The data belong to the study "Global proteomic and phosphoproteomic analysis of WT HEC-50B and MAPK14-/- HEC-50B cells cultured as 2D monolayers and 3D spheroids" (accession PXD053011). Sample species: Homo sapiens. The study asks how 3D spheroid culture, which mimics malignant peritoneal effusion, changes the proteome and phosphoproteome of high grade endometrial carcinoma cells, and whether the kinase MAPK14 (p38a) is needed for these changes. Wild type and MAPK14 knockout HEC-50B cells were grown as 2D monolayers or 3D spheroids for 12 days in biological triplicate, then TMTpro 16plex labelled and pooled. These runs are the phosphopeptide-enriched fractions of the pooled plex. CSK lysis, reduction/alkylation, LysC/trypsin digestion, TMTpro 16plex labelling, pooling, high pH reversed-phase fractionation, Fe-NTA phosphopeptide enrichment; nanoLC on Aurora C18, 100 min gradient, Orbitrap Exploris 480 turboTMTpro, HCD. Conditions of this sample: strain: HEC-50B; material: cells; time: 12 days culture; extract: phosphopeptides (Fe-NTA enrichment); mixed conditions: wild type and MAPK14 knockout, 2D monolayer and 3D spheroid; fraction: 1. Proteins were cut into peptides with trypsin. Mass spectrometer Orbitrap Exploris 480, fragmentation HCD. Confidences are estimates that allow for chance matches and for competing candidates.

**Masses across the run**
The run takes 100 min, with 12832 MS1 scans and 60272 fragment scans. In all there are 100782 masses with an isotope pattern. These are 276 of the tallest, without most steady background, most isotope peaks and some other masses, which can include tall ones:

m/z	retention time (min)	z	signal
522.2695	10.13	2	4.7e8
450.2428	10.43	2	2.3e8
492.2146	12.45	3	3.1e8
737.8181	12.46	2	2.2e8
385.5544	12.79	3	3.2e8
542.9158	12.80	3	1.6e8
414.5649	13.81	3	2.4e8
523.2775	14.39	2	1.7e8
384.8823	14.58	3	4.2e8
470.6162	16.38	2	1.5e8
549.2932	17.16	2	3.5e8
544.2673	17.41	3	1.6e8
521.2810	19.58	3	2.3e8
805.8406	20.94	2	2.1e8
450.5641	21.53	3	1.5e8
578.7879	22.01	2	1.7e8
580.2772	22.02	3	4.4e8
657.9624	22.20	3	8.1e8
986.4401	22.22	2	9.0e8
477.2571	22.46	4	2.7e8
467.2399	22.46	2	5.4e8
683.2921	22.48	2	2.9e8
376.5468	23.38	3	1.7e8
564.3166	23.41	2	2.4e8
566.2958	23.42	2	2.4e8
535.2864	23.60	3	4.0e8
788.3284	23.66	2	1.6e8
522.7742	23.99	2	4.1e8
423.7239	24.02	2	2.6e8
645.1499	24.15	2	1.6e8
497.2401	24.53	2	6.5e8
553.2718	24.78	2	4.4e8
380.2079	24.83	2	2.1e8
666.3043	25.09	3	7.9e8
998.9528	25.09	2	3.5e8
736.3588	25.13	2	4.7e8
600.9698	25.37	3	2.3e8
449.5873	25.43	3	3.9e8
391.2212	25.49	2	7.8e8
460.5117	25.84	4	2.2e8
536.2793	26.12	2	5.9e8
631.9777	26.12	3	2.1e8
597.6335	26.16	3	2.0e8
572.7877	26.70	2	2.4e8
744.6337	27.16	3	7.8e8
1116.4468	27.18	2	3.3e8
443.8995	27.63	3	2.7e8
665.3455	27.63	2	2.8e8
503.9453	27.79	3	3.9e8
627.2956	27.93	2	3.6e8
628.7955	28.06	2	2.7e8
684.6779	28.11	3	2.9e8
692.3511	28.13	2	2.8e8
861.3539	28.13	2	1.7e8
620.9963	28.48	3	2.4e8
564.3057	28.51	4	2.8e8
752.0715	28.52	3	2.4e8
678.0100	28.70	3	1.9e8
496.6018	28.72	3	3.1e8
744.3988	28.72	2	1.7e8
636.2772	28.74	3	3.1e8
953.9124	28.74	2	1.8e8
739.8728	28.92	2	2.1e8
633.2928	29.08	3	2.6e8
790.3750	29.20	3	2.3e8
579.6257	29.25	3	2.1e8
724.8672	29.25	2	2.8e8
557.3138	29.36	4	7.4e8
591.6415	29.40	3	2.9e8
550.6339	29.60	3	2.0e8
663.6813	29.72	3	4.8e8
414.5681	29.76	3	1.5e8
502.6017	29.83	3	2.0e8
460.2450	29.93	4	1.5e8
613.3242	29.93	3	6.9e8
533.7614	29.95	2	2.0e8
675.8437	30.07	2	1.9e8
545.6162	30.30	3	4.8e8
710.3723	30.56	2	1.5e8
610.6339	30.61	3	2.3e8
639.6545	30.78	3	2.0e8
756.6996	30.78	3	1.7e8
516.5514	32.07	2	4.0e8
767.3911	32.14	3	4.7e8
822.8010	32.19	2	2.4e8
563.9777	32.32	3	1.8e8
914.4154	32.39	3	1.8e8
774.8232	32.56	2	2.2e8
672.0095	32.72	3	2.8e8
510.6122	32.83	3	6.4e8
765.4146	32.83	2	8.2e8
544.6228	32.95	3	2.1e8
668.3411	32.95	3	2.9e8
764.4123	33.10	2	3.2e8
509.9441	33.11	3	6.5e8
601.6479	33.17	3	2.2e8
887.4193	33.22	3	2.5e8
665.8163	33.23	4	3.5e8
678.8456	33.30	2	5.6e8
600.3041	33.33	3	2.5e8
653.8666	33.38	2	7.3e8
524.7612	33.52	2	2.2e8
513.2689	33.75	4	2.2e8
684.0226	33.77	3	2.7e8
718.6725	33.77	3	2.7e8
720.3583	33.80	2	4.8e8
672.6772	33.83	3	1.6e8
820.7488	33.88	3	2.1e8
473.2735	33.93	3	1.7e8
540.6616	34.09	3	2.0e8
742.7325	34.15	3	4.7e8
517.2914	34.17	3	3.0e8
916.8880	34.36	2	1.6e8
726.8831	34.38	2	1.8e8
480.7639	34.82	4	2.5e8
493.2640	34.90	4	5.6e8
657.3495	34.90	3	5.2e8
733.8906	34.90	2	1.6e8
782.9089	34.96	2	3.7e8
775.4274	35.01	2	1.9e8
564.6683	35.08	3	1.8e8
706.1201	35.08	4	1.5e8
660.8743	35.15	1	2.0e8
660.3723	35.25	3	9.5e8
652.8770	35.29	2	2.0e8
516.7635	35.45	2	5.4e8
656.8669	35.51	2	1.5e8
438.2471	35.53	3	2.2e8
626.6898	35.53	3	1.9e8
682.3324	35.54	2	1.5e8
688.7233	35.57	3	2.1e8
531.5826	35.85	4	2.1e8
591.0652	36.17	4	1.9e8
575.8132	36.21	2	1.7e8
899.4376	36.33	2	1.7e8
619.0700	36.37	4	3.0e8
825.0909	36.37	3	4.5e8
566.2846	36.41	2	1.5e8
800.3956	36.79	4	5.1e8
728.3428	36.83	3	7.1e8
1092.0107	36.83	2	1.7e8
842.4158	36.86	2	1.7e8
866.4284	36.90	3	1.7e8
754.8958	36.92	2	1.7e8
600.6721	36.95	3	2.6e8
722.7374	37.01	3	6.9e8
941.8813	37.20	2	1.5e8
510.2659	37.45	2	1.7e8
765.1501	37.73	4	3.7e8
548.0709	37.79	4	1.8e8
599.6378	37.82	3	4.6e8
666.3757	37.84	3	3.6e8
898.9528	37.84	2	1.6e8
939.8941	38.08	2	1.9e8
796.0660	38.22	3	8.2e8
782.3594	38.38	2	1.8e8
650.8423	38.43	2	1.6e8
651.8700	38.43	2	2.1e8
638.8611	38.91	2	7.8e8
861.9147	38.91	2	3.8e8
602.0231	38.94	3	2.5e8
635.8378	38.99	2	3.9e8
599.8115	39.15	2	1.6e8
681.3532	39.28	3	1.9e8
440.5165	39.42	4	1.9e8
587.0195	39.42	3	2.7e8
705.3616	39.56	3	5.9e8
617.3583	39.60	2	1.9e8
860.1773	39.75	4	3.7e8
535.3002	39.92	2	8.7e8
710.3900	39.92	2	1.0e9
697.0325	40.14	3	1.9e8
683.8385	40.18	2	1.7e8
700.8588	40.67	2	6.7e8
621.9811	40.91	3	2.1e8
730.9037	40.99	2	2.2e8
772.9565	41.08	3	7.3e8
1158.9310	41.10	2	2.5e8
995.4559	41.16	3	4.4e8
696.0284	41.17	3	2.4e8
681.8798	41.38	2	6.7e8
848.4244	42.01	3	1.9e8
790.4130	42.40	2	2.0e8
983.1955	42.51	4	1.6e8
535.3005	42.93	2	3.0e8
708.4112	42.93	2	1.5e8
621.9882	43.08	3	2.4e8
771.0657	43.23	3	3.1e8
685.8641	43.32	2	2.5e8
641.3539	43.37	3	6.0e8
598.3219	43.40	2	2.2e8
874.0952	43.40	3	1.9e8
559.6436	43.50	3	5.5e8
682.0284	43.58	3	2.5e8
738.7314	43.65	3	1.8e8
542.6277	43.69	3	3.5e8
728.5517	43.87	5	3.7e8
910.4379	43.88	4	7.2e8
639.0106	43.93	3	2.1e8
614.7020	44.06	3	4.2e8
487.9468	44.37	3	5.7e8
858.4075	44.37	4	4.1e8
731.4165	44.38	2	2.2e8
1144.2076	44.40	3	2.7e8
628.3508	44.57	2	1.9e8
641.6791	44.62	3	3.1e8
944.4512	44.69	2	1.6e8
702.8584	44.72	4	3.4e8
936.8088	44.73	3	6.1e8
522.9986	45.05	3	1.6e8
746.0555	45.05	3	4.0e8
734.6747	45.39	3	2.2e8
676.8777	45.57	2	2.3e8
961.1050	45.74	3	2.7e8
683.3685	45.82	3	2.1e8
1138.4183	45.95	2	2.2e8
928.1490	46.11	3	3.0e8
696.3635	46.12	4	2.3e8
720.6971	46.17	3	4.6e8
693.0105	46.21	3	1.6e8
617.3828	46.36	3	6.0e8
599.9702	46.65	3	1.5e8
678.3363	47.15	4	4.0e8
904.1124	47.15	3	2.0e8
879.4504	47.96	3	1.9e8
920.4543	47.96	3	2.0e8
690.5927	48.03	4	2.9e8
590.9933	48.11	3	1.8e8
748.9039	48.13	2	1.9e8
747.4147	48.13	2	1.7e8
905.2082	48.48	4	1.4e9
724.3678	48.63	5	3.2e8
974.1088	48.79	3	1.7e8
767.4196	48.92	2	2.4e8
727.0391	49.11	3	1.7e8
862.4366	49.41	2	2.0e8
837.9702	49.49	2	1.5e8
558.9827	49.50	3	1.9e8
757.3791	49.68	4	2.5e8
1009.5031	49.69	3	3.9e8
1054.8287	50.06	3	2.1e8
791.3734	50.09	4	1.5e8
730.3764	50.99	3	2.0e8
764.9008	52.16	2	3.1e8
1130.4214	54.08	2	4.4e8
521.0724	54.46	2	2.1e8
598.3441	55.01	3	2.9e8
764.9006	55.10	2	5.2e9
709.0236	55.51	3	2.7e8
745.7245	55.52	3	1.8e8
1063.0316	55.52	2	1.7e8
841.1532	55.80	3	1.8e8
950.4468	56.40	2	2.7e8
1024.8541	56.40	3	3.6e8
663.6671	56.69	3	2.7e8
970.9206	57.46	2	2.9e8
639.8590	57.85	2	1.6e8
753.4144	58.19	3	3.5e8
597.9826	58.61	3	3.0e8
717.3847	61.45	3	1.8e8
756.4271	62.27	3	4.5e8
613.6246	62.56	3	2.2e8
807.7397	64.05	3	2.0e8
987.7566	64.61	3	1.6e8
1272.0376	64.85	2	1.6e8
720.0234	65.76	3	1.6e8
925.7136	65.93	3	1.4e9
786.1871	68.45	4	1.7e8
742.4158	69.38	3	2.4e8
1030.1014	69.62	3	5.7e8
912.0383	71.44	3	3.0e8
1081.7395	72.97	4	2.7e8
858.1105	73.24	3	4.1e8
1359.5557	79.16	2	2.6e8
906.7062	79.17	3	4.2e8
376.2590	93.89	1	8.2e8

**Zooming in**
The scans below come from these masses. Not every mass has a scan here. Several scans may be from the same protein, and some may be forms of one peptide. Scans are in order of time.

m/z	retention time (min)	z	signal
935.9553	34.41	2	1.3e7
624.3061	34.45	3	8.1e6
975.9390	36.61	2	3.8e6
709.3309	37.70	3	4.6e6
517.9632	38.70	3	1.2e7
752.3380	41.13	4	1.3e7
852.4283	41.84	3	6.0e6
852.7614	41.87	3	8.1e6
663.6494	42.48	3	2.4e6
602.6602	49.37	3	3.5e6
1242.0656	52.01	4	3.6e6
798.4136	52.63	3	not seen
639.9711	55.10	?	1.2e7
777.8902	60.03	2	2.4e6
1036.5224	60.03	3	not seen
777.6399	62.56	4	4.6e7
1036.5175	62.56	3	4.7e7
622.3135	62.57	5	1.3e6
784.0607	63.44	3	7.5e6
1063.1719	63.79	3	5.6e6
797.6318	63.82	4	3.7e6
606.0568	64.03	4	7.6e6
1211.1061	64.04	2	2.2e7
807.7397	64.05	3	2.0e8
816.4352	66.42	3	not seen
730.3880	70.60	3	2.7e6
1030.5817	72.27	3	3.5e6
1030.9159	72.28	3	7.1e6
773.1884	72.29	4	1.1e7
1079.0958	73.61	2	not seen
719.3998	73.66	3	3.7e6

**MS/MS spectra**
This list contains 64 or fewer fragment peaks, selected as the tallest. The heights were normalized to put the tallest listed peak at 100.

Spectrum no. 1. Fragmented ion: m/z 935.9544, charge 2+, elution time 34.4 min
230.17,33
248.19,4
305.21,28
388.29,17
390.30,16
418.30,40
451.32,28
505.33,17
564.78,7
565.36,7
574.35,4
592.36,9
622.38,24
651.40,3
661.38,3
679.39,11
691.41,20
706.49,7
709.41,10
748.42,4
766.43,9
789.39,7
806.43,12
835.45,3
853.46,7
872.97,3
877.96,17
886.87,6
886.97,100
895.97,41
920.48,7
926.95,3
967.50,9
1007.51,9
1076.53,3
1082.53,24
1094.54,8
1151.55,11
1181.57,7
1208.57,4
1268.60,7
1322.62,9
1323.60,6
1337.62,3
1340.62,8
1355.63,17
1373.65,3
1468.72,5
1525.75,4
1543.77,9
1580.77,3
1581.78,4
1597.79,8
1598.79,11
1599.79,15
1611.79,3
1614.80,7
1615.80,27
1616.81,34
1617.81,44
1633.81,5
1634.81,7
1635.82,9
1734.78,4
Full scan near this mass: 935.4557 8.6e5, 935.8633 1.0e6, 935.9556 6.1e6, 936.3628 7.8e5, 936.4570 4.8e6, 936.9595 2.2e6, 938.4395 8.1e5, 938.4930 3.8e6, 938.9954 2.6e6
What each peak is: 305.21 tag ion, 390.30 a(1), 418.30 b(1), 451.32 y(1), 505.33 b(2), 565.36 y(2), 574.35 b(3)-H2O, 592.36 b(3), 622.38 y(3), 651.40 a(4), 661.38 b(4)-H2O, 679.39 b(4), 691.41 y(4)-H3PO4, 748.42 b(5)-H2O, 766.43 b(5), 789.39 y(4), 806.43 y(5)-H3PO4, 835.45 b(6)-H2O, 853.46 b(6), 886.97 precursor-H3PO4++, 920.48 y(6)-H3PO4, 926.95 precursor-H2O++, 967.50 b(7), 1007.51 y(7)-H3PO4, 1082.53 b(8), 1094.54 y(8)-H3PO4, 1151.55 b(9)-H3PO4, 1181.57 y(9)-H3PO4, 1208.57 b(10)-H3PO4, 1268.60 y(10)-H3PO4, 1322.62 b(11)-H3PO4, 1355.63 y(11)-H3PO4
ID: (+304.21)-LSSSSSNDS(+79.97)GNK(+304.21)
Match probability: 99%
Also possible: n/a

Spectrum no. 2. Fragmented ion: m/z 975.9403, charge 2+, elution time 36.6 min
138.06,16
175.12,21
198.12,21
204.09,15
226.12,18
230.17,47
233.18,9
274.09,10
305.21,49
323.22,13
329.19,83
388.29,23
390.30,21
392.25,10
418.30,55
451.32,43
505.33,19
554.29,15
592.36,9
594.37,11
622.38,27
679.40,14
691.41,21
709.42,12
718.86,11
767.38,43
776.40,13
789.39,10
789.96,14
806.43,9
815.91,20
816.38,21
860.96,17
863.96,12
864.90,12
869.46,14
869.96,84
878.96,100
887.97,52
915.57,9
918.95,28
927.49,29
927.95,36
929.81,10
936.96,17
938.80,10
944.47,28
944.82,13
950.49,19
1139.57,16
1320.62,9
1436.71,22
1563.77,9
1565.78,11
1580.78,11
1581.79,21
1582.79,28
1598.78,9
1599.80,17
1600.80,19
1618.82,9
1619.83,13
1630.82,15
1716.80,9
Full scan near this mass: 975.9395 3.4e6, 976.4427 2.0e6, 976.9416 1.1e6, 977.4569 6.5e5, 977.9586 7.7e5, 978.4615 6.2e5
Relative to scan 1, the neutral mass is about 79.97 Da heavier. The peaks in common include that scan's b(1), b(2), b(3), b(4), y(1), y(3) and y(4).
What each peak is: 305.21 tag ion, 390.30 a(1), 418.30 b(1), 451.32 y(1), 505.33 b(2), 592.36 b(3), 622.38 y(3), 679.40 b(4), 691.41 y(4)-H3PO4, 789.39 y(4), 806.43 y(5)-H3PO4
ID: (+304.21)-LSSSS(+79.97)SNDS(+79.97)GNK(+304.21)
Match probability: 55%
Also possible: (+304.21)-LSSSSS(+79.97)NDS(+79.97)GNK(+304.21) (30%); (+304.21)-LSSSS(+79.97)S(+79.97)NDSGNK(+304.21) (5%)
The site of the modification is ambiguous.

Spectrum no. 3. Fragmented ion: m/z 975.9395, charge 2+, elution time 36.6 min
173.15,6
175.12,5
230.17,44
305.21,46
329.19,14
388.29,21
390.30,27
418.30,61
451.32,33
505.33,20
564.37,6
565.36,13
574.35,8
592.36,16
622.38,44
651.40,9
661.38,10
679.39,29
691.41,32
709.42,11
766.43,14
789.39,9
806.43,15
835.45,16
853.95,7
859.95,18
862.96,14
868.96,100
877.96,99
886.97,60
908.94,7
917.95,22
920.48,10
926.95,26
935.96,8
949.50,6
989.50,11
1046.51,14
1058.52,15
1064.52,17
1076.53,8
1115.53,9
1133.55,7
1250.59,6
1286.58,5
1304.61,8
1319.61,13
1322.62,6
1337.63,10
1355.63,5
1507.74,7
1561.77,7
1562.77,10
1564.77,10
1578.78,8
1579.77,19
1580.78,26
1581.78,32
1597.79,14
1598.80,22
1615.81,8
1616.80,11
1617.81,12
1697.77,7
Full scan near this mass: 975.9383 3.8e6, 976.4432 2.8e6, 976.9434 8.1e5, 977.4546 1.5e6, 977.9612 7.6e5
Relative to scan 1, the neutral mass is about 79.97 Da heavier. Recurring here: scan 1's b(2), b(3), b(4), b(5), y(1), y(2), y(3) and y(4).
What each peak is: 305.21 tag ion, 390.30 a(1), 418.30 b(1), 451.32 y(1), 505.33 b(2), 564.37 a(3), 565.36 y(2), 574.35 b(3)-H2O, 592.36 b(3), 622.38 y(3), 651.40 a(4), 661.38 b(4)-H2O, 679.39 b(4), 691.41 y(4)-H3PO4, 766.43 b(5), 789.39 y(4), 806.43 y(5)-H3PO4, 835.45 b(6)-H3PO4, 920.48 y(6)-H3PO4, 926.95 precursor-H3PO4++, 949.50 b(7)-H3PO4, 1064.52 b(8)-H3PO4
ID: (+304.21)-LSSSSS(+79.97)NDS(+79.97)GNK(+304.21)
Match probability: 95%
Also possible: n/a

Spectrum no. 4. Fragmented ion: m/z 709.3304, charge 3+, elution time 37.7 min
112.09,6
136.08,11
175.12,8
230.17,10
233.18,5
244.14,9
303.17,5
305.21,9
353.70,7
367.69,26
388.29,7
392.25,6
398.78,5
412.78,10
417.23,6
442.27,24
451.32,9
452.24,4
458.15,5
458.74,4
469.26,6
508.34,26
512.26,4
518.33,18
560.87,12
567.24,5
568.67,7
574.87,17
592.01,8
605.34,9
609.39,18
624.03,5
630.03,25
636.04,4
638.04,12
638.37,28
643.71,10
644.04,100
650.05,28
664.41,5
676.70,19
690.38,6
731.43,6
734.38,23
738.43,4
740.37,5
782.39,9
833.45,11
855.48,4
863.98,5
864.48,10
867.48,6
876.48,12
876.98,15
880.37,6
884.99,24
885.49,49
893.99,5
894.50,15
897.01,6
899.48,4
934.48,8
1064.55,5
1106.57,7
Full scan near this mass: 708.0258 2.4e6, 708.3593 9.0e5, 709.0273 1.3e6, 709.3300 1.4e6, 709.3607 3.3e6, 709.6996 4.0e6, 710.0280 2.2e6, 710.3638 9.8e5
What each peak is: 136.08 Y immonium, 303.17 b(2)++, 305.21 tag ion, 367.69 b(3)++, 417.23 b(4)++, 442.27 b(1), 451.32 y(1), 458.74 b(5)-H3PO4++, 508.34 y(2), 605.34 b(2), 609.39 y(3), 734.38 b(3), 738.43 y(4), 833.45 b(4)
ID: (+304.21)-HYEVT(+79.97)GSDDETGK(+304.21)
Match probability: 60%
Also possible: (+304.21)-HYEVTGS(+79.97)DDETGK(+304.21) (30%)
The site of the modification is ambiguous.

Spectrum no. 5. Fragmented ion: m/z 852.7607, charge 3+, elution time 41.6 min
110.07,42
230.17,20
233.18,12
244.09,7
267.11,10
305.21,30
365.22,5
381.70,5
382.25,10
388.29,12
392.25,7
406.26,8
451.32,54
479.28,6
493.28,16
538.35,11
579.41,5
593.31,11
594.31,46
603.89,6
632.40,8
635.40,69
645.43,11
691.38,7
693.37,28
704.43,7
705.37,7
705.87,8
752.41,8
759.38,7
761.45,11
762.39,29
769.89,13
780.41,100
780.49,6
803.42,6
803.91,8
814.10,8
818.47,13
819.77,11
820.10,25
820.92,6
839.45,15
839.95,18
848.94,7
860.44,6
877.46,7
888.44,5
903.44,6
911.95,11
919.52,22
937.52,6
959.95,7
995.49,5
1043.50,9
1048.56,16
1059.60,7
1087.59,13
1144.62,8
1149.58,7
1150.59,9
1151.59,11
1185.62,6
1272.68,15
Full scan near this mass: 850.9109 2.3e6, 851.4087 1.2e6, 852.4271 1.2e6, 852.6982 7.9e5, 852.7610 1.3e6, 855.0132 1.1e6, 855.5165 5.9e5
What each peak is: 110.07 H immonium, 267.11 HE internal, 305.21 tag ion, 365.22 PPLG internal, 392.25 b(1), 451.32 y(1), 479.28 b(2), 493.28 PPLGQ internal, 538.35 y(2), 593.31 y(9)-H3PO4++, 594.31 b(3), 635.40 y(3), 693.37 b(4), 704.43 y(4)-H3PO4, 705.37 b(11)++, 705.87 b(11)++ 13C, 752.41 a(5), 761.45 y(5)-H3PO4, 762.39 b(5)-H2O, 769.89 b(12)++, 780.41 b(5), 818.47 y(6)-H3PO4, 819.77 precursor-H3PO4+++, 820.10 precursor-H3PO4+++ 13C, 839.45 y(14)-H3PO4++, 839.95 y(14)-H3PO4++ 13C, 877.46 b(6), 888.44 y(14)++, 911.95 b(16)-H3PO4++, 919.52 y(7)-H3PO4, 1048.56 y(8)-H3PO4, 1059.60 a(8), 1087.59 b(8), 1144.62 b(9), 1185.62 y(9)-H3PO4, 1272.68 b(10)
ID: (+304.21)-SSDVSPPLGQHETGGS(+79.97)PSK(+304.21) at M+1
Match probability: 99%
Also possible: n/a

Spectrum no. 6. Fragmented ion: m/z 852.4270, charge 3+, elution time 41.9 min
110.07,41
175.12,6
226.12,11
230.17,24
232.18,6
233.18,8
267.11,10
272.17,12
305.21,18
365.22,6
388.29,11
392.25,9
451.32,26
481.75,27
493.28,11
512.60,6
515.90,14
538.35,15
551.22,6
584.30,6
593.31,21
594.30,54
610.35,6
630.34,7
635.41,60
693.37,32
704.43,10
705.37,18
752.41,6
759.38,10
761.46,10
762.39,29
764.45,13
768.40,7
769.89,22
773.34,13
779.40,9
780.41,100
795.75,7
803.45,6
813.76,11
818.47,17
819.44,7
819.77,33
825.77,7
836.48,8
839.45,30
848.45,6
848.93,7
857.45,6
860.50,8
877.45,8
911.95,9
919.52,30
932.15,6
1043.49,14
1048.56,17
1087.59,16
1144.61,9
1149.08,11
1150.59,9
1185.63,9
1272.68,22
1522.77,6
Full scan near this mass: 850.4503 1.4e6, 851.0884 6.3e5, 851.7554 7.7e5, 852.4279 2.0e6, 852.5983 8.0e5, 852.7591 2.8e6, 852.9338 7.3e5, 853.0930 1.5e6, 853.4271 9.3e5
What each peak is: 110.07 H immonium, 267.11 HE internal, 305.21 tag ion, 365.22 PPLG internal, 392.25 b(1), 451.32 y(1), 493.28 PPLGQ internal, 538.35 y(2), 593.31 y(9)-H3PO4++, 594.30 b(3), 630.34 PPLGQH internal, 635.41 y(3), 693.37 b(4), 704.43 y(4)-H3PO4, 705.37 b(11)++, 752.41 a(5), 762.39 b(5)-H2O, 769.89 b(12)++, 780.41 b(5), 818.47 y(6)-H3PO4, 819.77 precursor-H3PO4+++, 839.45 y(14)-H3PO4++, 848.93 b(14)++, 911.95 b(16)-H3PO4++, 919.52 y(7)-H3PO4, 1048.56 y(8)-H3PO4, 1087.59 b(8), 1144.61 b(9), 1185.63 y(9)-H3PO4, 1272.68 b(10)
ID: (+304.21)-SSDVSPPLGQHETGGS(+79.97)PSK(+304.21)
Match probability: 98%
Also possible: n/a

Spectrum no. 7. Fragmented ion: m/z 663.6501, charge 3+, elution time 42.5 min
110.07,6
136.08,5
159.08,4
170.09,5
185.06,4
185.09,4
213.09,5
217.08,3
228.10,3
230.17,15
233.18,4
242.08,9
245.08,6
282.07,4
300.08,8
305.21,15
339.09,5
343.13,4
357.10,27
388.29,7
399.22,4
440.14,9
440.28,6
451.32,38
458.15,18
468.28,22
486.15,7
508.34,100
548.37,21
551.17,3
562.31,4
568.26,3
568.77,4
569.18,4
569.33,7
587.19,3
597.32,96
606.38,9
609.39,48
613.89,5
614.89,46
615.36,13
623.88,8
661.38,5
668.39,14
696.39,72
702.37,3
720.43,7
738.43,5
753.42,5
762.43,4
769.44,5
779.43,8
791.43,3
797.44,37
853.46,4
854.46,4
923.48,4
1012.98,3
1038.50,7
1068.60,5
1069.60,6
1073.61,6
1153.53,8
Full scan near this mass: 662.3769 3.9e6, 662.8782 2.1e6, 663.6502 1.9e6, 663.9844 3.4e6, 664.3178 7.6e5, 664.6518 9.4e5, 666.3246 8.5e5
What each peak is: 136.08 Y immonium, 159.08 TG internal, 217.08 DE-CO internal, 245.08 DE internal, 305.21 tag ion, 440.28 a(1), 451.32 y(1), 468.28 b(1), 508.34 y(2), 569.33 a(2), 597.32 b(2), 609.39 y(3), 668.39 a(3), 696.39 b(3), 738.43 y(4), 769.44 a(4), 779.43 b(4)-H2O, 797.44 b(4), 853.46 y(5), 854.46 b(5), 923.48 b(6)-H3PO4, 1038.50 b(7)-H3PO4, 1153.53 b(8)-H3PO4
ID: (+304.21)-YEVTGS(+79.97)DDETGK(+304.21)
Match probability: 99%
Also possible: n/a

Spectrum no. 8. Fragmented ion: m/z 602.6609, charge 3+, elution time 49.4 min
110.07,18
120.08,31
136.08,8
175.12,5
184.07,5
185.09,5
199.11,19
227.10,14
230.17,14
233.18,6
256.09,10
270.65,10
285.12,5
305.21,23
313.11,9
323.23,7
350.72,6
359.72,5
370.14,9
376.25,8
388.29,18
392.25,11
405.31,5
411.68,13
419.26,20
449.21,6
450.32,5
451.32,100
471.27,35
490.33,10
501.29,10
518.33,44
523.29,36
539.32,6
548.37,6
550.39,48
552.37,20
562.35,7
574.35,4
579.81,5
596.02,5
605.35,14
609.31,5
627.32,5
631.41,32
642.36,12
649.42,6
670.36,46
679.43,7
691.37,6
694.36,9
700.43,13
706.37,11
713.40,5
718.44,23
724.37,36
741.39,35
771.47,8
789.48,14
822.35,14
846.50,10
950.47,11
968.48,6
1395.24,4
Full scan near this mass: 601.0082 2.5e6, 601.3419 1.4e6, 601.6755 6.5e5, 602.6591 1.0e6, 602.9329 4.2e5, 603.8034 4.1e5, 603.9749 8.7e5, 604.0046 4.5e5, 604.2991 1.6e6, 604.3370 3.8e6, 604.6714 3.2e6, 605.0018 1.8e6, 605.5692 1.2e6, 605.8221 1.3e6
What each peak is: 305.21 tag ion, 359.72 y(4)-H2O++, 419.26 b(1), 451.32 y(1), 490.33 a(2), 518.33 b(2), 550.39 y(2), 631.41 b(3), 679.43 y(3), 694.36 y(11)++, 700.43 b(4)-H2O, 718.44 b(4), 771.47 b(5)-H2O, 789.48 b(5), 846.50 b(6)
ID: (+304.21)-NVLSAGGS(+79.97)GEVK(+304.21)
Match probability: 99%
Also possible: n/a

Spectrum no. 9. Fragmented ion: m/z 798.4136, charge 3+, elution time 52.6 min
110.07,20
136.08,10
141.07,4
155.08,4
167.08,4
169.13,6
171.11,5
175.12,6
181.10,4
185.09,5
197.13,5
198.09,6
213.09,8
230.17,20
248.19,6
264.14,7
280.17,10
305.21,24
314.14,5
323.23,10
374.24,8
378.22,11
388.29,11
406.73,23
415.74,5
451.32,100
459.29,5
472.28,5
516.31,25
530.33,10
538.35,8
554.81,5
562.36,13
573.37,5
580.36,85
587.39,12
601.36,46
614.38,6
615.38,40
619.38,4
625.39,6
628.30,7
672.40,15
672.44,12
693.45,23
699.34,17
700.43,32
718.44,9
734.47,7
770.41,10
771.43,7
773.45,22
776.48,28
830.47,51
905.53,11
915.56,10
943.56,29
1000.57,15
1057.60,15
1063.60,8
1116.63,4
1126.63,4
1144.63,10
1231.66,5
What each peak is: 171.11 GL internal, 305.21 tag ion, 451.32 y(1), 459.29 b(2), 516.31 b(3), 562.36 y(2)-H2O, 580.36 y(2), 587.39 a(4), 615.38 b(4), 672.40 b(5), 693.45 y(3), 773.45 b(6), 776.48 y(4)-H2O, 830.47 b(7), 905.53 y(5)-H2O, 915.56 a(8), 943.56 b(8), 1000.57 b(9), 1057.60 b(10), 1063.60 y(7)-H3PO4, 1116.63 a(11), 1126.63 b(11)-H2O, 1144.63 b(11), 1231.66 b(12)
ID: (+304.21)-PGGVGTGLGGSSGT(+79.97)ETLEK(+304.21) at M+1
Match probability: 90%
Also possible: n/a

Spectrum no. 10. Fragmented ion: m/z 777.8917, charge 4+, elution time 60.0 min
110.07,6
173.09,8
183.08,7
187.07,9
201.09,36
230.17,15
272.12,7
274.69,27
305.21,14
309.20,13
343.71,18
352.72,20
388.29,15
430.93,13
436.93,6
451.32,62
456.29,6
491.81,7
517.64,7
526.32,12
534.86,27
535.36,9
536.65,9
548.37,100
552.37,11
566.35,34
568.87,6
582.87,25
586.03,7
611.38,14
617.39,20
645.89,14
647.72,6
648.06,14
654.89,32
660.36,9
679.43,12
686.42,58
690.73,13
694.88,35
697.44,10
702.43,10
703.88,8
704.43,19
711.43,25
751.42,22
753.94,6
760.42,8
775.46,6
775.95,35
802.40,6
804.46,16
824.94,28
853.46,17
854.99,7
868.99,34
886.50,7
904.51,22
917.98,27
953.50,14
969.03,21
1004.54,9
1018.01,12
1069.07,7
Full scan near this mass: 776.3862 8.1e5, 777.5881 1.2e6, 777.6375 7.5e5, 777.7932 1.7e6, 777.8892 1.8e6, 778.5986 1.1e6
What each peak is: 173.09 EA-CO internal, 183.08 EA-H2O internal, 187.07 EG internal, 201.09 EA internal, 272.12 AEA internal, 274.69 y(2)++, 305.21 tag ion, 309.20 y(3)-H3PO4++, 352.72 y(4)-H3PO4++, 451.32 y(1), 456.29 b(3)++, 491.81 b(4)++, 526.32 b(5)-H3PO4++, 548.37 y(2), 582.87 b(6)-H3PO4++, 611.38 b(7)-H3PO4++, 617.39 y(3)-H3PO4, 654.89 b(8)-H3PO4++, 660.36 b(7)++, 694.88 b(8)-H2O++, 703.88 b(8)++, 704.43 y(4)-H3PO4, 711.43 b(9)-H3PO4++, 751.42 b(9)-H2O++, 760.42 b(9)++, 775.46 y(5)-H3PO4, 775.95 b(10)-H3PO4++, 802.40 y(4), 804.46 b(11)-H3PO4++, 824.94 b(10)++, 853.46 b(11)++, 868.99 b(12)-H3PO4++, 904.51 y(6)-H3PO4, 917.98 b(12)++, 953.50 b(13)++, 969.03 b(14)-H3PO4++, 1004.54 b(15)-H3PO4++, 1018.01 b(14)++, 1069.07 b(16)-H3PO4++
ID: (+304.21)-SSK(+304.21)AS(+79.97)LGSLEGEAEAEASS(+79.97)PK(+304.21) at M+1
Match probability: 95%
Also possible: n/a

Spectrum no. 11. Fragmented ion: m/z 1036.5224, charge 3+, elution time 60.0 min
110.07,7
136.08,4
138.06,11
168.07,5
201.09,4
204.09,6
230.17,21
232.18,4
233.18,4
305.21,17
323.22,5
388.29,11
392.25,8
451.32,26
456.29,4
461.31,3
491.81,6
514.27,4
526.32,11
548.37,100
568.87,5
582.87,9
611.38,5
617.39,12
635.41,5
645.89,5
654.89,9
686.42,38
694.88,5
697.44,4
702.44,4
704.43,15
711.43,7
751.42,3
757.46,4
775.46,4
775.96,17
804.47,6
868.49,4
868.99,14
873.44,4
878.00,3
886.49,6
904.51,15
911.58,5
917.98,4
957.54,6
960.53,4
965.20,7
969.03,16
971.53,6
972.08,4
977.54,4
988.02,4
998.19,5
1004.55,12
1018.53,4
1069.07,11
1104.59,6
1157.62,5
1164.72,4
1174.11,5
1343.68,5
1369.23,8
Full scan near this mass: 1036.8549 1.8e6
What each peak is: 201.09 EA internal, 305.21 tag ion, 392.25 b(1), 451.32 y(1), 456.29 b(3)++, 491.81 b(4)++, 526.32 b(5)-H3PO4++, 548.37 y(2), 582.87 b(6)-H3PO4++, 611.38 b(7)-H3PO4++, 617.39 y(3)-H3PO4, 654.89 b(8)-H3PO4++, 694.88 b(8)-H2O++, 704.43 y(4)-H3PO4, 711.43 b(9)-H3PO4++, 751.42 b(9)-H2O++, 775.46 y(5)-H3PO4, 775.96 b(10)-H3PO4++, 804.47 b(11)-H3PO4++, 868.99 b(12)-H3PO4++, 873.44 y(5), 904.51 y(6)-H3PO4, 911.58 b(3), 917.98 b(12)++, 969.03 b(14)-H3PO4++, 1004.55 b(15)-H3PO4++, 1069.07 b(16)-H3PO4++, 1104.59 y(8)-H3PO4, 1164.72 b(6)-H3PO4
ID: (+304.21)-SSK(+304.21)AS(+79.97)LGSLEGEAEAEASS(+79.97)PK(+304.21)
Match probability: 70%
Also possible: (+304.21)-SSK(+304.21)AS(+79.97)LGSLEGEAEAEAS(+79.97)SPK(+304.21) (25%)
The site of the modification is ambiguous.

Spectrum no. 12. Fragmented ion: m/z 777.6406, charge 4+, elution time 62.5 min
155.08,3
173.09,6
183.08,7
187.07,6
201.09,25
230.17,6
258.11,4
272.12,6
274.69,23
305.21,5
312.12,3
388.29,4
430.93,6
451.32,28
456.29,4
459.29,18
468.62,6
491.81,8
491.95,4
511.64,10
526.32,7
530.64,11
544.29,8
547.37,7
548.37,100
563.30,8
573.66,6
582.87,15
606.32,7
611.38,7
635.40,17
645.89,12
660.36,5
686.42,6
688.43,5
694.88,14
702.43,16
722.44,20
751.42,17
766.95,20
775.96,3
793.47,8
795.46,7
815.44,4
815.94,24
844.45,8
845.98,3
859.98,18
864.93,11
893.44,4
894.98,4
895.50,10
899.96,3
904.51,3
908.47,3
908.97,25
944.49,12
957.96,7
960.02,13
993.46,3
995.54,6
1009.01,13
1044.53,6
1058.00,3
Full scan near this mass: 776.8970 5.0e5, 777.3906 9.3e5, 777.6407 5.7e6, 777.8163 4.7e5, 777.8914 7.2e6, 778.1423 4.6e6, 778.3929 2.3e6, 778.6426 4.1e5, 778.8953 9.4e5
What each peak is: 173.09 EA-CO internal, 183.08 EA-H2O internal, 187.07 EG internal, 201.09 EA internal, 258.11 GEA internal, 272.12 AEA internal, 274.69 y(2)++, 305.21 tag ion, 451.32 y(1), 456.29 b(3)++, 491.81 b(4)++, 526.32 b(5)-H3PO4++, 548.37 y(2), 582.87 b(6)-H3PO4++, 611.38 b(7)-H3PO4++, 635.40 y(3), 660.36 b(7)++, 694.88 b(8)-H3PO4++, 722.44 y(4), 751.42 b(9)-H3PO4++, 793.47 y(5), 815.94 b(10)-H3PO4++, 844.45 b(11)-H3PO4++, 864.93 b(10)++, 893.44 b(11)++, 904.51 y(6)-H2O, 908.97 b(12)-H3PO4++, 944.49 b(13)-H3PO4++, 957.96 b(12)++, 1009.01 b(14)-H3PO4++, 1044.53 b(15)-H3PO4++, 1058.00 b(14)++
ID: (+304.21)-SSK(+304.21)AS(+79.97)LGS(+79.97)LEGEAEAEASSPK(+304.21)
Match probability: 95%
Also possible: n/a

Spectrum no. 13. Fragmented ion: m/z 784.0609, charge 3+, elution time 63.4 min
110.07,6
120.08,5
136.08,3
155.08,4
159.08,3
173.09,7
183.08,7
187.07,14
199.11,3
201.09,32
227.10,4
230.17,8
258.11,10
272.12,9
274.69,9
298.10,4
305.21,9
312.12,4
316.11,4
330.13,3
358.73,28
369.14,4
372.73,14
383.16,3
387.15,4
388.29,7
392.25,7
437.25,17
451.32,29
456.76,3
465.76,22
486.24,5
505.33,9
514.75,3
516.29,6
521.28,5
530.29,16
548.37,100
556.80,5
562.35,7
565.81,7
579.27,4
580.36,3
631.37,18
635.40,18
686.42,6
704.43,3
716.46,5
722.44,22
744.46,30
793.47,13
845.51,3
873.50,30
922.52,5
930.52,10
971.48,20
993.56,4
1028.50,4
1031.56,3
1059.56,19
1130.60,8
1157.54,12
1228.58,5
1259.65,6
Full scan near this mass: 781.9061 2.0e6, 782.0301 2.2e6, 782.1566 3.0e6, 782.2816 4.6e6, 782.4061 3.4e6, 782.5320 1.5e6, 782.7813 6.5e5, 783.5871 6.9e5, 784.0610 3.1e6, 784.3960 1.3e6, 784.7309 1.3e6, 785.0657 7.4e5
Against scan 12, the neutral mass is about 757.37 Da lighter. Shared peaks include that scan's y(1), y(2), y(2)++, y(3), y(4) and y(5).
What each peak is: 159.08 AS internal, 173.09 EA-CO internal, 183.08 EA-H2O internal, 187.07 EG internal, 201.09 EA internal, 258.11 GEA internal, 272.12 AEA internal, 274.69 y(2)++, 298.10 EGE-H2O internal, 305.21 tag ion, 312.12 EAE-H2O internal, 316.11 EGE internal, 330.13 EAE internal, 387.15 EGEA internal, 392.25 b(1), 451.32 y(1), 505.33 b(2), 548.37 y(2), 562.35 b(3), 631.37 b(4)-H3PO4, 635.40 y(3), 704.43 y(4)-H2O, 722.44 y(4), 744.46 b(5)-H3PO4, 793.47 y(5), 873.50 b(6)-H3PO4, 922.52 y(6), 930.52 b(7)-H3PO4, 971.48 b(6), 993.56 y(7), 1028.50 b(7), 1059.56 b(8)-H3PO4, 1130.60 b(9)-H3PO4, 1157.54 b(8), 1228.58 b(9), 1259.65 b(10)-H3PO4
ID: (+304.21)-SLGS(+79.97)LEGEAEAEASSPK(+304.21)
Match probability: 99%
Also possible: n/a

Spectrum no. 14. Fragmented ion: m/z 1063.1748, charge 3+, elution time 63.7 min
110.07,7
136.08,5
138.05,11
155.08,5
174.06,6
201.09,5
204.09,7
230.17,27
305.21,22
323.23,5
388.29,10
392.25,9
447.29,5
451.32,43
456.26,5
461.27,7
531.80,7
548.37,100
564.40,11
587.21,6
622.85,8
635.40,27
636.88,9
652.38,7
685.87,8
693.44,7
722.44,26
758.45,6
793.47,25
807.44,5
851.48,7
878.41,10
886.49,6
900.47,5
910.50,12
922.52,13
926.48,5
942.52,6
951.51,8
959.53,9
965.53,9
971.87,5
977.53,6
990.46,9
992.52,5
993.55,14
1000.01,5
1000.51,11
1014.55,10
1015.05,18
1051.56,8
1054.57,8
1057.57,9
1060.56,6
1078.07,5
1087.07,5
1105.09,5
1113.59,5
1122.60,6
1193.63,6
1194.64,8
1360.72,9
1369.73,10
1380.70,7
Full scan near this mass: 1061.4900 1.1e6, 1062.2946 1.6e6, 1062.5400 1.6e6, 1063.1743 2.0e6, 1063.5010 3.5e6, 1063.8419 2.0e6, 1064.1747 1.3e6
Relative to scan 12, the neutral mass is about 79.97 Da heavier. Shared peaks include scan 12's y(1), y(2), y(3), y(4) and y(5). Moved by the same mass, divided by the ion's charge: scan 12's b(4)++ to 531.80.
What each peak is: 201.09 EA internal, 305.21 tag ion, 392.25 b(1), 447.29 b(3)-H3PO4++, 451.32 y(1), 461.27 b(2)-H3PO4, 531.80 b(4)++, 548.37 y(2), 622.85 b(6)-H3PO4++, 635.40 y(3), 722.44 y(4), 793.47 y(5), 922.52 y(6), 993.55 y(7), 1122.60 y(8), 1193.63 y(9), 1194.64 y(9) 13C
ID: (+304.21)-SS(+79.97)K(+304.21)AS(+79.97)LGS(+79.97)LEGEAEAEASSPK(+304.21)
Match probability: 95%
Also possible: (+304.21)-S(+79.97)SK(+304.21)AS(+79.97)LGS(+79.97)LEGEAEAEASSPK(+304.21) (5%)
The site of the modification is ambiguous.

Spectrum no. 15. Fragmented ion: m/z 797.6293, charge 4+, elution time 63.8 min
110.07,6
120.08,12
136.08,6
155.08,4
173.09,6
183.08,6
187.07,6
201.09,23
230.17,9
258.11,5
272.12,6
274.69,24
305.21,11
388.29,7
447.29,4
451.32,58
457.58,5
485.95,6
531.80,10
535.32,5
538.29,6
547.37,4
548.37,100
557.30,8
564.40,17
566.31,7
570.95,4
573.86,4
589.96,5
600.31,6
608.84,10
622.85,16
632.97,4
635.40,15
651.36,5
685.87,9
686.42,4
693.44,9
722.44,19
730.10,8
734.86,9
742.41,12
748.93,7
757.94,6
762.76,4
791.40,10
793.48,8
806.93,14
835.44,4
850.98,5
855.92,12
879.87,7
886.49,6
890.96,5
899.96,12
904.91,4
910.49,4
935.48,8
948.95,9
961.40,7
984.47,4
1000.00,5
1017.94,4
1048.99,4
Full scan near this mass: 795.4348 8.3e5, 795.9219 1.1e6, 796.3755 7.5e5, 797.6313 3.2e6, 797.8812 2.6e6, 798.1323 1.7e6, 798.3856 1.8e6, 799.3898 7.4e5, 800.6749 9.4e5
The same neutral mass as scan 14, in a different charge state and at about the same time. A modification may sit on another residue here, which would move the fragments between the two sites. Shared peaks include that scan's b(4)++, y(1), y(2), y(3), y(4) and y(5).
What each peak is: 173.09 EA-CO internal, 183.08 EA-H2O internal, 187.07 EG internal, 201.09 EA internal, 258.11 GEA internal, 272.12 AEA internal, 274.69 y(2)++, 305.21 tag ion, 447.29 b(3)-H3PO4++, 451.32 y(1), 531.80 b(4)++, 548.37 y(2), 566.31 b(5)-H3PO4++, 622.85 b(6)-H3PO4++, 635.40 y(3), 651.36 b(7)-H3PO4++, 722.44 y(4), 734.86 b(8)-H3PO4++, 791.40 b(9)-H3PO4++, 793.48 y(5), 855.92 b(10)-H3PO4++, 904.91 b(10)++, 948.95 b(12)-H3PO4++, 984.47 b(13)-H3PO4++, 1048.99 b(14)-H3PO4++
ID: (+304.21)-S(+79.97)SK(+304.21)AS(+79.97)LGS(+79.97)LEGEAEAEASSPK(+304.21)
Match probability: 50%
Also possible: (+304.21)-SS(+79.97)K(+304.21)AS(+79.97)LGS(+79.97)LEGEAEAEASSPK(+304.21) (45%)
The site of the modification is ambiguous.

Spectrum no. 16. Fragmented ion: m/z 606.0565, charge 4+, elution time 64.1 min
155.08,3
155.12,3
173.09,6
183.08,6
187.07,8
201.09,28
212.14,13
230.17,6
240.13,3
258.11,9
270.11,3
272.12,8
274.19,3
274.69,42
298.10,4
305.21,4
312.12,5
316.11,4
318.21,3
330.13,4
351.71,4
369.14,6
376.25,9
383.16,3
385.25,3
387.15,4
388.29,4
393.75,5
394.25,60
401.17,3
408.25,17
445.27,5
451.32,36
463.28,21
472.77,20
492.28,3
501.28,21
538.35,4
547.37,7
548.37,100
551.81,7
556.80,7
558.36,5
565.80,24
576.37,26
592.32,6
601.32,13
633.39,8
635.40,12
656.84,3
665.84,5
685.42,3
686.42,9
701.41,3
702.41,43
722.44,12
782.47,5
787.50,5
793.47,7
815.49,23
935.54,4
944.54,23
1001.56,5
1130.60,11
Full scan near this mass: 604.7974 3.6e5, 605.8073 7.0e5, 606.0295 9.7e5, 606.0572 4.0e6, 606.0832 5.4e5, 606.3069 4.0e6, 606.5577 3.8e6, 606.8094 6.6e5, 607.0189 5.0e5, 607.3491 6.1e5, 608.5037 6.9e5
Relative to scan 13, this peptide measures about 71.04 Da heavier. Shared peaks include scan 13's y(1), y(2), y(2)++, y(3), y(4) and y(5). Moved by the same mass: scan 13's b(1) to 463.28 (b(2) here), b(2) to 576.37 (b(3) here), b(3) to 633.39 (b(4) here).
What each peak is: 173.09 EA-CO internal, 183.08 EA-H2O internal, 187.07 EG internal, 201.09 EA internal, 258.11 GEA internal, 272.12 AEA internal, 274.69 y(2)++, 298.10 EGE-H2O internal, 305.21 tag ion, 312.12 EAE-H2O internal, 316.11 EGE internal, 318.21 y(3)++, 330.13 EAE internal, 376.25 b(1), 387.15 EGEA internal, 401.17 EAEA internal, 445.27 b(2)-H2O, 451.32 y(1), 463.28 b(2), 548.37 y(2), 558.36 b(3)-H2O, 576.37 b(3), 633.39 b(4), 635.40 y(3), 702.41 b(5)-H3PO4, 722.44 y(4), 793.47 y(5), 815.49 b(6)-H3PO4, 944.54 b(7)-H3PO4, 1001.56 b(8)-H3PO4, 1130.60 b(9)-H3PO4
ID: (+304.21)-ASLGS(+79.97)LEGEAEAEASSPK(+304.21)
Match probability: 99%
Also possible: n/a

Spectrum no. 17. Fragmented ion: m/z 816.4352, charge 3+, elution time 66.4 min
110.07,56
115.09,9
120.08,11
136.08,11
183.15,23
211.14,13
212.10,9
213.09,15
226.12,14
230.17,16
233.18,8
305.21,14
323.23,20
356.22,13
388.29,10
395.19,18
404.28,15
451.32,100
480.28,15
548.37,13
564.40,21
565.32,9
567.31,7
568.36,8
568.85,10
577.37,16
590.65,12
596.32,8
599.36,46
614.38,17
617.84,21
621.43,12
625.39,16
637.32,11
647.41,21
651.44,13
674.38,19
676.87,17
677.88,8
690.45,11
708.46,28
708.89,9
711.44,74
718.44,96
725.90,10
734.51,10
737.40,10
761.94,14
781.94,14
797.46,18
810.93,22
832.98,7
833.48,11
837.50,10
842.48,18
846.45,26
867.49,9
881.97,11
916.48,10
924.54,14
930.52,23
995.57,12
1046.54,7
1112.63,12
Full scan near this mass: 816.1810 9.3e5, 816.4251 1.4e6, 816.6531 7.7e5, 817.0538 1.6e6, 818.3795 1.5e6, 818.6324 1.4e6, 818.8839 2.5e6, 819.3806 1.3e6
What each peak is: 226.12 GAP internal, 305.21 tag ion, 404.28 b(1), 451.32 y(1), 564.40 y(2), 647.41 b(4), 651.44 y(3), 690.45 y(4)-H2O, 708.46 y(4), 718.44 b(5), 837.50 y(5), 924.54 y(6), 930.52 b(7), 995.57 y(7), 1112.63 b(9)-H3PO4
ID: (+304.21)-VSVGAPDLS(+79.97)LEASEGSIK(+304.21)
Match probability: 99%
Also possible: n/a

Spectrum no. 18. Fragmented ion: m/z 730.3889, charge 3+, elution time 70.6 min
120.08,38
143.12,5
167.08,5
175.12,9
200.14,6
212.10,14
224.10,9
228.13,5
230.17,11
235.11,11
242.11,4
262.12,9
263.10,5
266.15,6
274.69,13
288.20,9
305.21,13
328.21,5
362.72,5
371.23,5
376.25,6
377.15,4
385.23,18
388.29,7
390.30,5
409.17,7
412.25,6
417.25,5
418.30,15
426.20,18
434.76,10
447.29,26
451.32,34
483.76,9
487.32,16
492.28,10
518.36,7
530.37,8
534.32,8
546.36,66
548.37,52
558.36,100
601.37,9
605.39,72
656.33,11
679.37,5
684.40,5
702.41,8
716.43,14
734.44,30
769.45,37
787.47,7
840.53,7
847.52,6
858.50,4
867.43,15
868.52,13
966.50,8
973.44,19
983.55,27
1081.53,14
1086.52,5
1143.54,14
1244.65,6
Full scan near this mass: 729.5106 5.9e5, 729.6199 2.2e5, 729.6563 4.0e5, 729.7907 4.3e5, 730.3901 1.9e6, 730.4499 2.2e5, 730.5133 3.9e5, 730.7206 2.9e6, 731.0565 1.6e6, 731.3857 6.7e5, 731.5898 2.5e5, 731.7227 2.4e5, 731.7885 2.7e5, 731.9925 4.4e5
What each peak is: 120.08 F immonium, 200.14 NL-CO internal, 212.10 PN internal, 228.13 NL internal, 235.11 DF-CO internal, 262.12 FN internal, 263.10 DF internal, 274.69 y(2)++, 305.21 tag ion, 377.15 DFN internal, 390.30 a(1), 418.30 b(1), 426.20 PNVD internal, 451.32 y(1), 487.32 b(2)-H3PO4, 548.37 y(2), 558.36 b(3)-H3PO4, 605.39 y(3), 656.33 b(3), 716.43 y(4)-H2O, 734.44 y(4), 769.45 b(5)-H3PO4, 847.52 y(5), 867.43 b(5), 868.52 b(6)-H3PO4, 966.50 b(6), 983.55 b(7)-H3PO4, 1081.53 b(7), 1244.65 b(9)-H3PO4
ID: (+304.21)-IS(+79.97)APNVDFNLEGPK(+304.21)
Match probability: 99%
Also possible: n/a

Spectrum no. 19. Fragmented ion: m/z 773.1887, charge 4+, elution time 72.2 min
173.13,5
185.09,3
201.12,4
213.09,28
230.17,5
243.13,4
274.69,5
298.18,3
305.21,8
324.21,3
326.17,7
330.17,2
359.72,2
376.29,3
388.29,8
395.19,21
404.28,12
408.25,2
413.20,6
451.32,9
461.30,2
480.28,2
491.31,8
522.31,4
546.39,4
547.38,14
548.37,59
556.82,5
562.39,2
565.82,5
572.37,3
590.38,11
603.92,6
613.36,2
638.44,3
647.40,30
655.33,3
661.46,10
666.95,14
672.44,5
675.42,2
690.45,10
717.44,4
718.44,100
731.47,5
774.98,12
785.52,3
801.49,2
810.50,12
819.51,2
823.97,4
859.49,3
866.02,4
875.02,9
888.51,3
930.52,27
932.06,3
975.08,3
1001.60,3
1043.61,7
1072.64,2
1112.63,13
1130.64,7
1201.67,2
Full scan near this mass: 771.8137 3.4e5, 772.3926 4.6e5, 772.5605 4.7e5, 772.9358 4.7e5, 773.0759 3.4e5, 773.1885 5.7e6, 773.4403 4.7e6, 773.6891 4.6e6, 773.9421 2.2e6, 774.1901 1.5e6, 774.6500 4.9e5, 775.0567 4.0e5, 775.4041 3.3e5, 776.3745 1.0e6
Relative to scan 17, this peptide measures about 642.44 Da heavier. Recurring here: scan 17's b(1), b(4), b(5), b(7) and y(1).
What each peak is: 173.13 LS-CO internal, 185.09 PD-CO internal, 201.12 LS internal, 213.09 PD internal, 243.13 LE internal, 274.69 y(2)++, 305.21 tag ion, 326.17 PDL internal, 330.17 SLE internal, 376.29 a(1), 404.28 b(1), 413.20 PDLS internal, 451.32 y(1), 491.31 b(2), 546.39 IK(+304.21) internal, 547.38 y(4)++, 548.37 y(2), 562.39 a(3), 572.37 b(3)-H2O, 590.38 b(3), 603.92 y(5)++, 638.44 y(6)-H3PO4++, 647.40 b(4), 655.33 PDLSLE internal, 661.46 y(3), 666.95 y(7)-H3PO4++, 690.45 a(5), 718.44 b(5), 731.47 y(8)-H3PO4++, 774.98 y(9)-H3PO4++, 810.50 y(10)-H3PO4++, 823.97 y(9)++, 859.49 y(10)++, 875.02 y(11)-H3PO4++, 930.52 b(7), 975.08 y(13)-H3PO4++, 1043.61 b(8), 1112.63 b(9)-H2O, 1130.64 b(9)
ID: (+304.21)-VSVGAPDLSLEASEGS(+79.97)IK(+304.21)LPK(+304.21)
Match probability: 99%
Also possible: n/a

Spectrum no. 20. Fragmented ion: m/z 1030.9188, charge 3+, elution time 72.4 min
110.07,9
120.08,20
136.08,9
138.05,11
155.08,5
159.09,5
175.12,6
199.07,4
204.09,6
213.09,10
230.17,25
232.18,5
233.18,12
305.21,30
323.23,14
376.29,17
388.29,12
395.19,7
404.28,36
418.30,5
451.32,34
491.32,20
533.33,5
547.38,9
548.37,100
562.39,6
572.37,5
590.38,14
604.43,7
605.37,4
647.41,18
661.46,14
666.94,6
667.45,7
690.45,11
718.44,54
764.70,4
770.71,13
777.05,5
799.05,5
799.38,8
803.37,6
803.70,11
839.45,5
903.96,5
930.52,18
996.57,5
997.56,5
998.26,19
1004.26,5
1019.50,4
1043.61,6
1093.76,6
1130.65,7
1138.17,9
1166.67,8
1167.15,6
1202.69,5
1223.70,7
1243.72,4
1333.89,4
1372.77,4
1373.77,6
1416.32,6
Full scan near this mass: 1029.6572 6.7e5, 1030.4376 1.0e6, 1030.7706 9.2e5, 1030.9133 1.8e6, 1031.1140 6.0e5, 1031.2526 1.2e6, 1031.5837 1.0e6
What each peak is: 213.09 PD internal, 305.21 tag ion, 376.29 a(1), 404.28 b(1), 451.32 y(1), 491.32 b(2), 547.38 y(4)++, 548.37 y(2), 562.39 a(3), 572.37 b(3)-H2O, 590.38 b(3), 647.41 b(4), 661.46 y(3), 666.94 y(7)-H3PO4++, 667.45 y(7)-H3PO4++ 13C, 690.45 a(5), 718.44 b(5), 930.52 b(7), 1043.61 b(8), 1093.76 y(4), 1130.65 b(9), 1243.72 b(10), 1372.77 b(11), 1373.77 b(11) 13C
ID: (+304.21)-VSVGAPDLSLEASEGS(+79.97)IK(+304.21)LPK(+304.21) at M+1
Match probability: 80%
Also possible: (+304.21)-VSVGAPDLSLEAS(+79.97)EGSIK(+304.21)LPK(+304.21) at M+1 (15%)
The site of the modification is ambiguous.

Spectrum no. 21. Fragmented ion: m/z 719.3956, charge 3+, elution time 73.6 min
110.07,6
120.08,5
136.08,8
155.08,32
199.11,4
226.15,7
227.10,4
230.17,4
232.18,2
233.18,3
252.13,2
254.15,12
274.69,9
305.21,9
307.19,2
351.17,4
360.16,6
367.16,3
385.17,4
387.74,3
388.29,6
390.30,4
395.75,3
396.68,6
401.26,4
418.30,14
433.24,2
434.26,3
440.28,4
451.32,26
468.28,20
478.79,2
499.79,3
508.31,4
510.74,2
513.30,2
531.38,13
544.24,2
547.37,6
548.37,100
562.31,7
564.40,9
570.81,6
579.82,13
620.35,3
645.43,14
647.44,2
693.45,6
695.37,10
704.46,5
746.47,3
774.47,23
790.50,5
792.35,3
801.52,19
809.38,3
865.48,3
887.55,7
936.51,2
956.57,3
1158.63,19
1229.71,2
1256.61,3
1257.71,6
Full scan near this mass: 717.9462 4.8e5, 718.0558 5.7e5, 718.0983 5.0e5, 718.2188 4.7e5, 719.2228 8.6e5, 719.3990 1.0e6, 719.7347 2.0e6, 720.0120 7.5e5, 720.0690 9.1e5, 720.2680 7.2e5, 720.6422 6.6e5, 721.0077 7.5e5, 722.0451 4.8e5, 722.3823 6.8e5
What each peak is: 155.08 PG internal, 254.15 VPG internal, 274.69 y(2)++, 305.21 tag ion, 390.30 a(1), 401.26 y(5)++, 418.30 b(1), 451.32 y(1), 499.79 y(7)-NH3++, 508.31 y(7)++, 531.38 b(2), 548.37 y(2), 645.43 b(3), 647.44 y(3), 704.46 y(4), 746.47 a(4), 774.47 b(4), 801.52 y(5), 887.55 b(5), 956.57 b(6)-H3PO4, 1158.63 b(8)-H3PO4, 1256.61 b(8), 1257.71 b(9)-H3PO4
ID: (+304.21)-ILNELS(+79.97)SDVPGVPK(+304.21)
Match probability: 75%
Also possible: (+304.21)-ILNELSS(+79.97)DVPGVPK(+304.21) (15%)
The site of the modification is ambiguous.

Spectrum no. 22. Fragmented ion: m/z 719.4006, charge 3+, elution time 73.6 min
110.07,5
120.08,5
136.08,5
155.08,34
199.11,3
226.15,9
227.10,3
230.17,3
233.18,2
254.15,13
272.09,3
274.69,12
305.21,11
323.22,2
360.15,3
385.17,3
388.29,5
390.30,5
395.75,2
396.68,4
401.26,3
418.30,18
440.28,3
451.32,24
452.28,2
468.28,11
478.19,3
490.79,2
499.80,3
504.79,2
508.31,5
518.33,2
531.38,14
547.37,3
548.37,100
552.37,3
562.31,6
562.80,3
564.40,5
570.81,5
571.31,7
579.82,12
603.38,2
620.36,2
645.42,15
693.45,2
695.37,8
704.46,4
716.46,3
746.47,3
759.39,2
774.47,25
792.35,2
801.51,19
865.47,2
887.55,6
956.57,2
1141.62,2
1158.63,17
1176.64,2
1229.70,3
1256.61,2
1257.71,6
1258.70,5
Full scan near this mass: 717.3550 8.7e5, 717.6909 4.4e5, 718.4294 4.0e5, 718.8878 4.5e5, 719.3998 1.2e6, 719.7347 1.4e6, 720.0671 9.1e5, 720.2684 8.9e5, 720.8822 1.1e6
What each peak is: 155.08 PG internal, 254.15 VPG internal, 274.69 y(2)++, 305.21 tag ion, 390.30 a(1), 401.26 y(5)++, 418.30 b(1), 451.32 y(1), 499.80 y(7)-NH3++, 508.31 y(7)++, 531.38 b(2), 548.37 y(2), 645.42 b(3), 704.46 y(4), 746.47 a(4), 774.47 b(4), 801.51 y(5), 887.55 b(5), 956.57 b(6)-H3PO4, 1158.63 b(8)-H3PO4, 1256.61 b(8)
ID: (+304.21)-ILNELS(+79.97)SDVPGVPK(+304.21)
Match probability: 55%
Also possible: (+304.21)-ILNELSS(+79.97)DVPGVPK(+304.21) (40%)
The site of the modification is ambiguous.

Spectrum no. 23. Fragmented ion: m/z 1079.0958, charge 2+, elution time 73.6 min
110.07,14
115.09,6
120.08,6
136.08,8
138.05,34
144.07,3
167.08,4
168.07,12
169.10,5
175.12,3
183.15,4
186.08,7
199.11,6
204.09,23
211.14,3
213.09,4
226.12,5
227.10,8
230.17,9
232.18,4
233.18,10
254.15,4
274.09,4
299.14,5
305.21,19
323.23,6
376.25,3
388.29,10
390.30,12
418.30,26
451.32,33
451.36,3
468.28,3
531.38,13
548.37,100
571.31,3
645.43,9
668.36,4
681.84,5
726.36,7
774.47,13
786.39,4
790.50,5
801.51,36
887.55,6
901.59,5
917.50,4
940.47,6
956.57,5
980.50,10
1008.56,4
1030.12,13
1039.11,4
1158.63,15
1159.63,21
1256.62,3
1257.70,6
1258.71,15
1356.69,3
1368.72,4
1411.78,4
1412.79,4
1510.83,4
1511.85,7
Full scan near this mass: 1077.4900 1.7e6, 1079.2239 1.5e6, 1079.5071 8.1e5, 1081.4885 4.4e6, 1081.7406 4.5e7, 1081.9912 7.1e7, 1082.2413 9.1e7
What each peak is: 254.15 VPG internal, 305.21 tag ion, 390.30 a(1), 418.30 b(1), 451.32 y(1), 531.38 b(2), 548.37 y(2), 645.43 b(3), 774.47 b(4), 801.51 y(5), 887.55 b(5), 956.57 b(6)-H3PO4, 1158.63 b(8)-H3PO4, 1159.63 b(8)-H3PO4 13C, 1257.70 b(9)-H3PO4, 1258.71 b(9)-H3PO4 13C, 1411.78 b(11)-H3PO4, 1412.79 b(11)-H3PO4 13C, 1510.83 b(12)-H3PO4
ID: (+304.21)-ILNELS(+79.97)SDVPGVPK(+304.21) at M+1
Match probability: 70%
Also possible: (+304.21)-ILNELSS(+79.97)DVPGVPK(+304.21) at M+1 (30%)
The site of the modification is ambiguous.

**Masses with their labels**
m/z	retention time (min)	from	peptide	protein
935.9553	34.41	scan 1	(+304.21)-LSSSSSNDS(+79.97)GNK(+304.21)	AHNAK
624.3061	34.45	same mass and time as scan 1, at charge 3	(+304.21)-LSSSSSNDS(+79.97)GNK(+304.21)	AHNAK
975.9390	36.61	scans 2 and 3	(+304.21)-LSSSSS(+79.97)NDS(+79.97)GNK(+304.21)	AHNAK
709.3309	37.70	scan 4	(+304.21)-HYEVT(+79.97)GSDDETGK(+304.21) (site uncertain)	AHNAK
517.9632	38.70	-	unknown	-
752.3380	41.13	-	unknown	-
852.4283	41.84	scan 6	(+304.21)-SSDVSPPLGQHETGGS(+79.97)PSK(+304.21)	NEK1
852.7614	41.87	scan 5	(+304.21)-SSDVSPPLGQHETGGS(+79.97)PSK(+304.21) at M+1	NEK1
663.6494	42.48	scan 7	(+304.21)-YEVTGS(+79.97)DDETGK(+304.21)	AHNAK
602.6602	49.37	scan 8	(+304.21)-NVLSAGGS(+79.97)GEVK(+304.21)	NEK1
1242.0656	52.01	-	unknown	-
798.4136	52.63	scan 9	(+304.21)-PGGVGTGLGGSSGT(+79.97)ETLEK(+304.21) at M+1	-
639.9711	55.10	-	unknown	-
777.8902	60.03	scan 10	(+304.21)-SSK(+304.21)AS(+79.97)LGSLEGEAEAEASS(+79.97)PK(+304.21) at M+1	AHNAK
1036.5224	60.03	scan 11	(+304.21)-SSK(+304.21)AS(+79.97)LGSLEGEAEAEASS(+79.97)PK(+304.21) (site uncertain)	AHNAK
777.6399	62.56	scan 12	(+304.21)-SSK(+304.21)AS(+79.97)LGS(+79.97)LEGEAEAEASSPK(+304.21)	AHNAK
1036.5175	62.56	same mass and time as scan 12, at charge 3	(+304.21)-SSK(+304.21)AS(+79.97)LGS(+79.97)LEGEAEAEASSPK(+304.21)	AHNAK
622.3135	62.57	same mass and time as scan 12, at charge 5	(+304.21)-SSK(+304.21)AS(+79.97)LGS(+79.97)LEGEAEAEASSPK(+304.21)	AHNAK
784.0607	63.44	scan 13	(+304.21)-SLGS(+79.97)LEGEAEAEASSPK(+304.21)	AHNAK
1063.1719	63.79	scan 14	(+304.21)-SS(+79.97)K(+304.21)AS(+79.97)LGS(+79.97)LEGEAEAEASSPK(+304.21) (site uncertain)	AHNAK
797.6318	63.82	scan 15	(+304.21)-S(+79.97)SK(+304.21)AS(+79.97)LGS(+79.97)LEGEAEAEASSPK(+304.21) (site uncertain)	AHNAK
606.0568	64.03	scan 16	(+304.21)-ASLGS(+79.97)LEGEAEAEASSPK(+304.21)	AHNAK
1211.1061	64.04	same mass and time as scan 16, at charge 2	(+304.21)-ASLGS(+79.97)LEGEAEAEASSPK(+304.21)	AHNAK
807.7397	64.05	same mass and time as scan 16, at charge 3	(+304.21)-ASLGS(+79.97)LEGEAEAEASSPK(+304.21)	AHNAK
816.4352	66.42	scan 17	(+304.21)-VSVGAPDLS(+79.97)LEASEGSIK(+304.21)	AHNAK
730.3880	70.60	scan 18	(+304.21)-IS(+79.97)APNVDFNLEGPK(+304.21)	AHNAK
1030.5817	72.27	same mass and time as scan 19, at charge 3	(+304.21)-VSVGAPDLSLEASEGS(+79.97)IK(+304.21)LPK(+304.21)	AHNAK
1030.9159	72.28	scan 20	(+304.21)-VSVGAPDLSLEASEGS(+79.97)IK(+304.21)LPK(+304.21) at M+1 (site uncertain)	AHNAK
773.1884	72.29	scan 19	(+304.21)-VSVGAPDLSLEASEGS(+79.97)IK(+304.21)LPK(+304.21)	AHNAK
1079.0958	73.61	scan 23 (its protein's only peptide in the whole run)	(+304.21)-ILNELS(+79.97)SDVPGVPK(+304.21) at M+1 (site uncertain)	CREM (rests on one peptide)
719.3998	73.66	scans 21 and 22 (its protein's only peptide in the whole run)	(+304.21)-ILNELS(+79.97)SDVPGVPK(+304.21) (site uncertain)	CREM (rests on one peptide)

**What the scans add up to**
- Scans 1, 2, 3, 4, 7, 10, 11, 12, 13, 14, 15, 16, 17, 18, 19 and 20: 9 peptides of Neuroblast differentiation-associated protein AHNAK (AHNAK, Q09666). These scans cover residues 5385-5405, 5447-5460, 5745-5765, 5835-5847 and 5862-5873 of its 5890 residues.
- Scans 5, 6 and 8: 2 peptides of Serine/threonine-protein kinase Nek1 (NEK1, Q96PY6). These scans cover residues 411-422 and 649-667 of its 1258 residues.